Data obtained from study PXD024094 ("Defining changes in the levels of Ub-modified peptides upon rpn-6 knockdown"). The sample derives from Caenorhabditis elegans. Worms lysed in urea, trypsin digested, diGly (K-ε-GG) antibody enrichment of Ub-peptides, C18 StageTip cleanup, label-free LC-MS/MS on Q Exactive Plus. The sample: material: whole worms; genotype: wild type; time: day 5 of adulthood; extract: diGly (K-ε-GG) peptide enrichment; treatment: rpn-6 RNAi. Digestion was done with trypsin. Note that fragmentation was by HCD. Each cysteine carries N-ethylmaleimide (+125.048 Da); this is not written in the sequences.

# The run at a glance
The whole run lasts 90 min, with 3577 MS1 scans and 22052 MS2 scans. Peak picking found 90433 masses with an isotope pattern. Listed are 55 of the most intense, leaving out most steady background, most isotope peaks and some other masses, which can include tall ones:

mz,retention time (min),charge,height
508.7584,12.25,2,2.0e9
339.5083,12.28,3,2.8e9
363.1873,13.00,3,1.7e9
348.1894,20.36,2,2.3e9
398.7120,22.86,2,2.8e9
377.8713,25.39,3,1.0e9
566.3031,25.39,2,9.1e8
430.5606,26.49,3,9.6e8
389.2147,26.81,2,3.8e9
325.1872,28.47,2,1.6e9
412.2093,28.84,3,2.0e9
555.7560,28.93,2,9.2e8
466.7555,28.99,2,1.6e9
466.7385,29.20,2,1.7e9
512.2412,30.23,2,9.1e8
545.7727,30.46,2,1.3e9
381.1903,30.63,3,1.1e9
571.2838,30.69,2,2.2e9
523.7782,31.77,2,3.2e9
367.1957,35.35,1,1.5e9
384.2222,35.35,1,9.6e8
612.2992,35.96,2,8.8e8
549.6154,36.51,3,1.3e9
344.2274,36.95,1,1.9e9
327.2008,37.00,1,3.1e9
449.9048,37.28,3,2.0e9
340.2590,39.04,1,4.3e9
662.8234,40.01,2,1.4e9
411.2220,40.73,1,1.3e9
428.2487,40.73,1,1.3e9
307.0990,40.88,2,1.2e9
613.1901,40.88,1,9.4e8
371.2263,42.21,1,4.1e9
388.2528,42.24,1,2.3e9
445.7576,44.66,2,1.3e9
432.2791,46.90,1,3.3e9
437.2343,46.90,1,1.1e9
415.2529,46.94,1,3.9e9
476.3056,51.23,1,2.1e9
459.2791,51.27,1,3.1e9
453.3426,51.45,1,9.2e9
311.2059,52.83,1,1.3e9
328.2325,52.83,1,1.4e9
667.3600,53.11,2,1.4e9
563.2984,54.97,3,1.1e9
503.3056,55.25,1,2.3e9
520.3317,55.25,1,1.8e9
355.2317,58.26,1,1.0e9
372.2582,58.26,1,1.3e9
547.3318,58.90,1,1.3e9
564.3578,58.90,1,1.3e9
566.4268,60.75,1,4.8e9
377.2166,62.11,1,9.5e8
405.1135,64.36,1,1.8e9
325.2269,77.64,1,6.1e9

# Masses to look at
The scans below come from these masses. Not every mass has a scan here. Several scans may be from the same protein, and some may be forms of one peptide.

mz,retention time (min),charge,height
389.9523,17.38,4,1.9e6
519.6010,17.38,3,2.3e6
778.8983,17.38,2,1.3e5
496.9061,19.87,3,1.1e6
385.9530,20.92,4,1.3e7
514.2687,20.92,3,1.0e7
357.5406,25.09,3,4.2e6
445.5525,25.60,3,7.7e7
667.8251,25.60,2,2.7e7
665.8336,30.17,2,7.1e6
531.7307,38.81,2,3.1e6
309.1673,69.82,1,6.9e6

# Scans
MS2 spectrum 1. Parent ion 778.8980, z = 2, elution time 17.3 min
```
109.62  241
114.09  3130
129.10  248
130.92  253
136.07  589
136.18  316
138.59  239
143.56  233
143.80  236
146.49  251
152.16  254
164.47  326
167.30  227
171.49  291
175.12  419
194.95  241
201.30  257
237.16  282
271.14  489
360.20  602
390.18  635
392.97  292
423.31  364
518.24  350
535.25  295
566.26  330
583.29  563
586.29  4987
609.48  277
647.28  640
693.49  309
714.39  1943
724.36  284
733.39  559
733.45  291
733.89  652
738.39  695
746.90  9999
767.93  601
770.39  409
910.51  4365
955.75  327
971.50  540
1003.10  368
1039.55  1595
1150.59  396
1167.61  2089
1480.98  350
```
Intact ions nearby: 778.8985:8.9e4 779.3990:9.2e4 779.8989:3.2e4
Ion assignments: 175.12 = y1; 360.20 = y3; 586.29 = y5; 714.39 = y6; 910.51 = y8; 1039.55 = y9; 1167.61 = y10; 390.18 = b2; 518.24 = b3; 647.28 = b4; 971.50 = b7; 1150.59 = y10-NH3; 583.29 = b4-CH4SO; 746.90 = prec-CH4SO²⁺; 770.39 = prec-NH3²⁺
Putative IDs:
- M[Oxidation]K[GG]QEPVKPEQGR, 0.99
From: Ras-like GTP-binding protein rhoA (rho-1, Q22038)

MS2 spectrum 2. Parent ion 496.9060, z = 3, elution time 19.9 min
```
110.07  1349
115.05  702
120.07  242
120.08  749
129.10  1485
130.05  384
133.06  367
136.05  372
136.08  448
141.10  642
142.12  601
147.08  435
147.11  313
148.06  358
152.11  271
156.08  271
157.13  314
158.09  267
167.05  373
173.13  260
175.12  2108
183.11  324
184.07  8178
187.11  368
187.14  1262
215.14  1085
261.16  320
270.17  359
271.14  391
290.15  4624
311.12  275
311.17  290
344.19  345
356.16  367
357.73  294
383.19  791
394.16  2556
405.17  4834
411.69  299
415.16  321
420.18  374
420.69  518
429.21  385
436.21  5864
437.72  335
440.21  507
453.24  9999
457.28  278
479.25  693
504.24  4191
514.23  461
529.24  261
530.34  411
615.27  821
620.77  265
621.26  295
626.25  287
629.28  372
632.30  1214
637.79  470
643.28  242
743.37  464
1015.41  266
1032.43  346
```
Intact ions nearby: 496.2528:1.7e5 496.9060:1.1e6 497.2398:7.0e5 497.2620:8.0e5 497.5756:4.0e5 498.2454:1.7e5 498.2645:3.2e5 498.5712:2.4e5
Ion assignments: 175.12 = y1; 290.15 = y2; 405.17 = y3; 504.24 = y4; 632.30 = y5; 1032.43 = y9; 637.79 = y10²⁺; 215.14 = b2; 457.28 = b3; 743.37 = b6; 429.21 = b7²⁺; 158.09 = y1-NH3; 615.27 = y5-NH3; 1015.41 = y9-NH3; 629.28 = y10-NH3²⁺; 420.69 = b7-NH3²⁺; 187.14 = a2; 529.24 = int K[GG]GDN
Putative IDs:
- LTK[GG]GDNNQVDDR, 0.99
From: Signal peptidase complex catalytic subunit SEC11 (sec-11, Q9N3D0)

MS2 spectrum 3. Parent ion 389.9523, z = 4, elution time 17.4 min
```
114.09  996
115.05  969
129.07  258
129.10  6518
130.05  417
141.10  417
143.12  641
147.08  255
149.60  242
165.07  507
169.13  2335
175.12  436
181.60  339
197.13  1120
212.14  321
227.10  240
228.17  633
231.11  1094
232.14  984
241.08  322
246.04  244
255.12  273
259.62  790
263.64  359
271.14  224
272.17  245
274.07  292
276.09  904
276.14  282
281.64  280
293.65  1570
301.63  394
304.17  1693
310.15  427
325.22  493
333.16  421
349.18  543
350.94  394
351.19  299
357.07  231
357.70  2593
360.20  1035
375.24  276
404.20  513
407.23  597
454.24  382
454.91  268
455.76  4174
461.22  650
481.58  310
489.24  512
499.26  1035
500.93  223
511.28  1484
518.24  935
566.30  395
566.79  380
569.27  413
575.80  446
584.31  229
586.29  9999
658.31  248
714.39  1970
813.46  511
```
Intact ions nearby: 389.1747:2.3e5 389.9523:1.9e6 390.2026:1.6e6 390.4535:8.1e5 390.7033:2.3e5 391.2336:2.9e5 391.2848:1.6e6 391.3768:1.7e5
The same neutral mass as scan 1, at another charge and at about the same time. Recurring here: scan 1's b3, y1, y3, y5 and y6.
Ion assignments: 175.12 = y1; 232.14 = y2; 360.20 = y3; 489.24 = y4; 586.29 = y5; 293.65 = y5²⁺; 714.39 = y6; 357.70 = y6²⁺; 813.46 = y7; 407.23 = y7²⁺; 455.76 = y8²⁺; 304.17 = y8³⁺; 584.31 = y10²⁺; 518.24 = b3; 259.62 = b3²⁺; 569.27 = y5-NH3; 349.18 = y6-NH3²⁺; 511.28 = y9-H2O²⁺; 575.80 = y10-NH3²⁺; 454.24 = b3-CH4SO; 169.13 = int PV-CO; 197.13 = int PV; 227.10 = int EP; 228.17 = int VK; 325.22 = int PVK
Putative IDs:
- M[Oxidation]K[GG]QEPVKPEQGR, 0.99
From: Ras-like GTP-binding protein rhoA (rho-1, Q22038)

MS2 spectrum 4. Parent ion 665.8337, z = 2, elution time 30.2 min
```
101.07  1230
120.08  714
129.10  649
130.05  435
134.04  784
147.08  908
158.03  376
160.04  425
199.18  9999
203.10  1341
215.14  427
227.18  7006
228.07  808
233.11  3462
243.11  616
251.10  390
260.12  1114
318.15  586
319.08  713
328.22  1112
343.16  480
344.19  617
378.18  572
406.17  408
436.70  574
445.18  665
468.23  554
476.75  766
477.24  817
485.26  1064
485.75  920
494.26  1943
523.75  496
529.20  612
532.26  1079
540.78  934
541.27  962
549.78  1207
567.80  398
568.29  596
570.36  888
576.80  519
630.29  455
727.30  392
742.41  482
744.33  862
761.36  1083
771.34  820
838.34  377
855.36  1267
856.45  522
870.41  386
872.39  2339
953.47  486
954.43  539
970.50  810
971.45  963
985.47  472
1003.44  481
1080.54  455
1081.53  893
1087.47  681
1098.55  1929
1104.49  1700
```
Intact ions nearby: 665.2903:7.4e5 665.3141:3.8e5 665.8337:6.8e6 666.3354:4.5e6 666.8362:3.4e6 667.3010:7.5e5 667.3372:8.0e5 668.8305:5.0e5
Ion assignments: 134.04 = y1; 233.11 = y2; 1003.44 = y8; 1104.49 = y9; 227.18 = b2; 328.22 = b3; 570.36 = b4; 742.41 = b6; 856.45 = b7; 970.50 = b8; 485.75 = b8²⁺; 1098.55 = b9; 549.78 = b9²⁺; 343.16 = y3-H2O; 1087.47 = y9-NH3; 953.47 = b8-NH3; 476.75 = b8-H2O²⁺; 477.24 = b8-NH3²⁺; 1080.54 = b9-H2O; 1081.53 = b9-NH3; 540.78 = b9-H2O²⁺; 541.27 = b9-NH3²⁺; 199.18 = a2; 215.14 = int LT; 243.11 = int NQ; 344.19 = int TK[GG]; 101.07 = imm(Q)
Putative IDs:
- ILTK[GG]GDNNQVD, 0.99
From: Signal peptidase complex catalytic subunit SEC11 (sec-11, Q9N3D0)

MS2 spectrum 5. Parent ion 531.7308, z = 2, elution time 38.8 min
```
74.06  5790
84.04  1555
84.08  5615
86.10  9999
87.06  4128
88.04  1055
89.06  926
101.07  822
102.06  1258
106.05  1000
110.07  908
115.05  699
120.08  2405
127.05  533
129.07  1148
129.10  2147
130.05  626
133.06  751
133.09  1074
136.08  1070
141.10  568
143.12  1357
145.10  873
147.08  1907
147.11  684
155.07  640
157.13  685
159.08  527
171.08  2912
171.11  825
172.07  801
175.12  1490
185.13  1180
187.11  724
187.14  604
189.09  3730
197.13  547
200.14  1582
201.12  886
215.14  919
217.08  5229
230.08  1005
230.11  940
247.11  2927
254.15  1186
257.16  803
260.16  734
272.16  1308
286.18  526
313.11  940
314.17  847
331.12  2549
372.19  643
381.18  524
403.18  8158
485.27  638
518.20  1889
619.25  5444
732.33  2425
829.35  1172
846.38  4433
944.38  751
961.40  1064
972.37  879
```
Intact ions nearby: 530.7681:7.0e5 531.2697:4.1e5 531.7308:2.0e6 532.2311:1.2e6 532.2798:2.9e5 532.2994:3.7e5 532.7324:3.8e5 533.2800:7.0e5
Ion assignments: 175.12 = y1; 403.18 = y2; 518.20 = y3; 619.25 = y4; 732.33 = y5; 846.38 = y6; 961.40 = y7; 217.08 = b2; 331.12 = b3; 829.35 = y6-NH3; 944.38 = y7-NH3; 313.11 = b3-H2O; 74.06 = a1; 189.09 = a2; 187.14 = int LT-CO; 197.13 = int LT-H2O; 215.14 = int LT; 230.08 = int DN; 86.10 = imm(L/I); 87.06 = imm(N); 88.04 = imm(D)
Putative IDs:
- TDNLTDCR, 0.99
From: Actin-depolymerizing factor 1, isoforms a/b (F53E2.2, Q07750)

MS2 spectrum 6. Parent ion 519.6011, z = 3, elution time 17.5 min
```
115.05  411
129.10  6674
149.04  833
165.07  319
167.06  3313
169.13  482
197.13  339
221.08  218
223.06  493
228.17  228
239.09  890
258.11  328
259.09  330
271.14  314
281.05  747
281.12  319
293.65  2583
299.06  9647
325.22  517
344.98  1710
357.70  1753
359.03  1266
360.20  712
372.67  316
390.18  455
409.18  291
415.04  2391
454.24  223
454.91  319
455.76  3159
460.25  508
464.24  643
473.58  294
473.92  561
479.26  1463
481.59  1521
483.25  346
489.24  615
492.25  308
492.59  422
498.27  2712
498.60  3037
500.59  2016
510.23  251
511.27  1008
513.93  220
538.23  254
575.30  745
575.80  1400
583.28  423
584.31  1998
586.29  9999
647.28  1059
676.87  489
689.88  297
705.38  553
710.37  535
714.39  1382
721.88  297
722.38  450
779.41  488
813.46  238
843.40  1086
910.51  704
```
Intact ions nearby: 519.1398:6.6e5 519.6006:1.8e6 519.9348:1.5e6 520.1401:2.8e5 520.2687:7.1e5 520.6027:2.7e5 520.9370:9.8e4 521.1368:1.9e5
The same neutral mass as scan 1, at another charge and at about the same time. Recurring here: that scan's b2, b4, y3, y5, y6 and y8.
Ion assignments: 360.20 = y3; 489.24 = y4; 586.29 = y5; 293.65 = y5²⁺; 714.39 = y6; 357.70 = y6²⁺; 813.46 = y7; 910.51 = y8; 455.76 = y8²⁺; 584.31 = y10²⁺; 705.38 = y11²⁺; 390.18 = b2; 647.28 = b4; 372.67 = b5²⁺; 843.40 = b6; 511.27 = y9-H2O²⁺; 575.30 = y10-H2O²⁺; 575.80 = y10-NH3²⁺; 454.24 = b3-CH4SO; 583.28 = b4-CH4SO; 779.41 = b6-CH4SO; 498.27 = prec-CH4SO³⁺; 325.22 = int PVK; 498.60 = prec-CH4SO³⁺ isotope
Putative IDs:
- M[Oxidation]K[GG]QEPVKPEQGR, 0.99
From: Ras-like GTP-binding protein rhoA (rho-1, Q22038)

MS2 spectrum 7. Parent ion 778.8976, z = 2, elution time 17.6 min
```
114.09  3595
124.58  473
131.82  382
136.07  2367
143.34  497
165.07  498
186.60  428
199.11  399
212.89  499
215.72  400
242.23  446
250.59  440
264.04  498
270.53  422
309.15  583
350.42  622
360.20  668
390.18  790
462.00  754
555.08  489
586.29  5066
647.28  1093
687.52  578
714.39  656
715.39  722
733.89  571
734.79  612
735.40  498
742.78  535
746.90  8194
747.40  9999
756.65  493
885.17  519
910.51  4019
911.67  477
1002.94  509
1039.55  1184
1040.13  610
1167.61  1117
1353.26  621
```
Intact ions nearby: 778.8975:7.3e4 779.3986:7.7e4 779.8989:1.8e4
Same neutral mass as scan 3, at another charge and at about the same time. The peaks in common include that scan's y3, y5 and y6.
Ion assignments: 360.20 = y3; 586.29 = y5; 714.39 = y6; 910.51 = y8; 1039.55 = y9; 1167.61 = y10; 390.18 = b2; 647.28 = b4; 746.90 = prec-CH4SO²⁺; 747.40 = prec-CH4SO²⁺ isotope
Putative IDs:
- M[Oxidation]K[GG]QEPVKPEQGR, 0.99
From: Ras-like GTP-binding protein rhoA (rho-1, Q22038)

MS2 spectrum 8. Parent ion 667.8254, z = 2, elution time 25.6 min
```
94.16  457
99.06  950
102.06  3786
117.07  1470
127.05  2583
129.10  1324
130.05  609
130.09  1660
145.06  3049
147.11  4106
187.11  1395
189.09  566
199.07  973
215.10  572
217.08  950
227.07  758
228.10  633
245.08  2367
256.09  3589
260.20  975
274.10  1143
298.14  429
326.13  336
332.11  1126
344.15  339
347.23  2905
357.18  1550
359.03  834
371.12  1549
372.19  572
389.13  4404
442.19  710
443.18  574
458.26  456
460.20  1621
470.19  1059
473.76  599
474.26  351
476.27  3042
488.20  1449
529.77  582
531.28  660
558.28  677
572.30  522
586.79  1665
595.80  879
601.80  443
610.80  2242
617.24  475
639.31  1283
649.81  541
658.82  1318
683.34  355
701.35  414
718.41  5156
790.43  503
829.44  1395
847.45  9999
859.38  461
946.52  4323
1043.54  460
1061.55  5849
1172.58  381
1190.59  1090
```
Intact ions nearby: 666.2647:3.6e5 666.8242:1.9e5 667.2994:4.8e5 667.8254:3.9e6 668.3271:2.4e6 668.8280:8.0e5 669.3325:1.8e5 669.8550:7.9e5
Ion assignments: 147.11 = y1; 260.20 = y2; 347.23 = y3; 476.27 = y4; 718.41 = y5; 847.45 = y6; 946.52 = y7; 473.76 = y7²⁺; 1061.55 = y8; 531.28 = y8²⁺; 1190.59 = y9; 595.80 = y9²⁺; 639.31 = y10²⁺; 145.06 = b2; 274.10 = b3; 389.13 = b4; 488.20 = b5; 617.24 = b6; 859.38 = b7; 129.10 = y1-H2O; 130.09 = y1-NH3; 458.26 = y4-H2O; 829.44 = y6-H2O; 1043.54 = y8-H2O; 1172.58 = y9-H2O; 586.79 = y9-H2O²⁺; 127.05 = b2-H2O; 256.09 = b3-H2O; 371.12 = b4-H2O; 470.19 = b5-H2O; 117.07 = a2; 460.20 = a5; 658.82 = prec-H2O²⁺; 187.11 = int DV-CO; 189.09 = int SE-CO; 199.07 = int SE-H2O; 215.10 = int DV; 217.08 = int SE; 227.07 = int ED-H2O; 245.08 = int ED; 326.13 = int EDV-H2O; 332.11 = int SED; 344.15 = int EDV; 372.19 = int EK[GG]; 572.30 = int K[GG]ESI; 102.06 = imm(E)
Putative IDs:
- GSEDVEK[GG]ESIK, 0.99
From: Uncharacterized protein C51G7.4 (C51G7.4, Q9N5W1)

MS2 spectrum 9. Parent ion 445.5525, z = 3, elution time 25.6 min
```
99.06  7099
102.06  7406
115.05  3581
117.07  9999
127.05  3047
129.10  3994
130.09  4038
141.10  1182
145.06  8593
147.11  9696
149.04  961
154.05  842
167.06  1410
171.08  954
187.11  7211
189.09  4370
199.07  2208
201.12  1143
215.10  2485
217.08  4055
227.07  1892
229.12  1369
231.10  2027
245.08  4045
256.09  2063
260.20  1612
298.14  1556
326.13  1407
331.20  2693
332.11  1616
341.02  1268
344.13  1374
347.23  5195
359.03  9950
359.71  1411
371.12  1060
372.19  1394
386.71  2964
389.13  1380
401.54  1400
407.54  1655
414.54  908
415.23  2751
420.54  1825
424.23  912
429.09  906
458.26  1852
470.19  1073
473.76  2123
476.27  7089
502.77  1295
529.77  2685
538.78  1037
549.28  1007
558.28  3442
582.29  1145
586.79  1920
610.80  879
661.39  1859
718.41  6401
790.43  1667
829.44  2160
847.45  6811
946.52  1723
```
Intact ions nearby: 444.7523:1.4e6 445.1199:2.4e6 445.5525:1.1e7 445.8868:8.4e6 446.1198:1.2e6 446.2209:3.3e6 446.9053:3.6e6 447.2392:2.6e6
Same neutral mass as scan 8, at another charge and at about the same time. Recurring here: that scan's y1, y2, y3, y4, y5, y6, y7 and y7²⁺.
Ion assignments: 147.11 = y1; 260.20 = y2; 347.23 = y3; 476.27 = y4; 718.41 = y5; 359.71 = y5²⁺; 847.45 = y6; 424.23 = y6²⁺; 946.52 = y7; 473.76 = y7²⁺; 145.06 = b2; 389.13 = b4; 129.10 = y1-H2O; 130.09 = y1-NH3; 458.26 = y4-H2O; 829.44 = y6-H2O; 415.23 = y6-H2O²⁺; 586.79 = y9-H2O²⁺; 127.05 = b2-H2O; 256.09 = b3-H2O; 371.12 = b4-H2O; 470.19 = b5-H2O; 117.07 = a2; 187.11 = int DV-CO; 189.09 = int SE-CO; 199.07 = int SE-H2O; 201.12 = int SI; 215.10 = int DV; 217.08 = int SE; 227.07 = int ED-H2O; 229.12 = int VE; 245.08 = int ED; 332.11 = int SED; 372.19 = int EK[GG]; 102.06 = imm(E)
Putative IDs:
- GSEDVEK[GG]ESIK, 0.99
From: Uncharacterized protein C51G7.4 (C51G7.4, Q9N5W1)

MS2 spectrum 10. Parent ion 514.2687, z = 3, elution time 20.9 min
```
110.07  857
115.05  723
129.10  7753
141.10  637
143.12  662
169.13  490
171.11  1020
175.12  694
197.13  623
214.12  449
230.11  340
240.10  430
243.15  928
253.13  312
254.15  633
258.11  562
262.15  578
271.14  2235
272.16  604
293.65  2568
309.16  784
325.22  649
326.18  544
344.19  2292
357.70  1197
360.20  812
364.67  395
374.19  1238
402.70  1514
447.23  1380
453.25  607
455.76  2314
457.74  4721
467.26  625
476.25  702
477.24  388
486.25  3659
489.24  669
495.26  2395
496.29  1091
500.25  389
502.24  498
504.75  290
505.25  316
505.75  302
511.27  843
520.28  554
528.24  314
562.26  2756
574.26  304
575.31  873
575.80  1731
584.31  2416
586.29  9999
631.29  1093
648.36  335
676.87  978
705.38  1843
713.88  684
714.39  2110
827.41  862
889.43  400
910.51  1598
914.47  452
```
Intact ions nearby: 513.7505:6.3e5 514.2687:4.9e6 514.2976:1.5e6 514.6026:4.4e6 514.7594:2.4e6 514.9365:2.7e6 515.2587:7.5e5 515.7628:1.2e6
Relative to scan 3, the neutral mass is about 16.00 Da lighter. Recurring here: scan 3's y3, y4, y5, y5²⁺, y6, y6²⁺, y8²⁺ and y10²⁺. Moved by the same mass: that scan's b3 to 502.24.
Ion assignments: 175.12 = y1; 360.20 = y3; 489.24 = y4; 586.29 = y5; 293.65 = y5²⁺; 714.39 = y6; 357.70 = y6²⁺; 910.51 = y8; 455.76 = y8²⁺; 520.28 = y9²⁺; 584.31 = y10²⁺; 705.38 = y11²⁺; 374.19 = b2; 502.24 = b3; 631.29 = b4; 364.67 = b5²⁺; 827.41 = b6; 511.27 = y9-H2O²⁺; 575.31 = y10-H2O²⁺; 575.80 = y10-NH3²⁺; 169.13 = int PV-CO; 197.13 = int PV; 230.11 = int QE-CO; 240.10 = int QE-H2O; 258.11 = int QE; 325.22 = int PVK; 500.25 = int K[GG]QE
Putative IDs:
- MK[GG]QEPVKPEQGR, 0.99
From: Ras-like GTP-binding protein rhoA (rho-1, Q22038)

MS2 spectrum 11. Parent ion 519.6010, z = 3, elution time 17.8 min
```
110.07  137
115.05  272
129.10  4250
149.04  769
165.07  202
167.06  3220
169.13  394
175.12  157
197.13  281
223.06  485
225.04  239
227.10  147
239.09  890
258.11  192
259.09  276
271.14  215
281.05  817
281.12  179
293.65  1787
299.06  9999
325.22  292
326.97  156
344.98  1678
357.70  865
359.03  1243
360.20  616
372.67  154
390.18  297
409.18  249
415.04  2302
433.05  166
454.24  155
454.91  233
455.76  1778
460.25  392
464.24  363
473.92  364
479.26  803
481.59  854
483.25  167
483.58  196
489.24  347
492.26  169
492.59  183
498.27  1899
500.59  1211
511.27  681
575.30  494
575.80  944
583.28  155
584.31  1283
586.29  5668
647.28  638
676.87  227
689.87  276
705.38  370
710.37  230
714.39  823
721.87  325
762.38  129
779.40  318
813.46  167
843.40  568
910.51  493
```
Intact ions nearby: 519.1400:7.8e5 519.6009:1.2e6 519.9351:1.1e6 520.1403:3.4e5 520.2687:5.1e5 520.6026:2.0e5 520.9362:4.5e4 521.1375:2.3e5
The same neutral mass as scan 1, in a different charge state. The peaks in common include scan 1's b2, b4, y1, y3, y5, y6 and y8.
Ion assignments: 175.12 = y1; 360.20 = y3; 489.24 = y4; 586.29 = y5; 293.65 = y5²⁺; 714.39 = y6; 357.70 = y6²⁺; 813.46 = y7; 910.51 = y8; 455.76 = y8²⁺; 584.31 = y10²⁺; 705.38 = y11²⁺; 390.18 = b2; 647.28 = b4; 372.67 = b5²⁺; 843.40 = b6; 511.27 = y9-H2O²⁺; 575.30 = y10-H2O²⁺; 575.80 = y10-NH3²⁺; 454.24 = b3-CH4SO; 583.28 = b4-CH4SO; 779.40 = b6-CH4SO; 498.27 = prec-CH4SO³⁺; 325.22 = int PVK
Putative IDs:
- M[Oxidation]K[GG]QEPVKPEQGR, 0.99
From: Ras-like GTP-binding protein rhoA (rho-1, Q22038)

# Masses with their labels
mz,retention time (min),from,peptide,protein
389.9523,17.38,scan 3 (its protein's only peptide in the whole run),M[Oxidation]K[GG]QEPVKPEQGR,rho-1 (rests on one peptide)
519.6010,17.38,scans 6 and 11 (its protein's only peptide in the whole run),M[Oxidation]K[GG]QEPVKPEQGR,rho-1 (rests on one peptide)
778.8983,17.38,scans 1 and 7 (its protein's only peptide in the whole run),M[Oxidation]K[GG]QEPVKPEQGR,rho-1 (rests on one peptide)
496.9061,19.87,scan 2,LTK[GG]GDNNQVDDR,sec-11
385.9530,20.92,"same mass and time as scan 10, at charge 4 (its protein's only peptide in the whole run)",MK[GG]QEPVKPEQGR,rho-1 (rests on one peptide)
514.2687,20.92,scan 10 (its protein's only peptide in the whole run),MK[GG]QEPVKPEQGR,rho-1 (rests on one peptide)
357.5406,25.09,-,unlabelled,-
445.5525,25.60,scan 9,GSEDVEK[GG]ESIK,C51G7.4
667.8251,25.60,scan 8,GSEDVEK[GG]ESIK,C51G7.4
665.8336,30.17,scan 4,ILTK[GG]GDNNQVD,sec-11
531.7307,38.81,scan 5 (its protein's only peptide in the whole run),TDNLTDCR,F53E2.2 (rests on one peptide)
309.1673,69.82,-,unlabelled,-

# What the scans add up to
- Scans 2 and 4: 2 peptides of Signal peptidase complex catalytic subunit SEC11 (sec-11, Q9N3D0). These scans cover residues 114-126 of its 183 residues.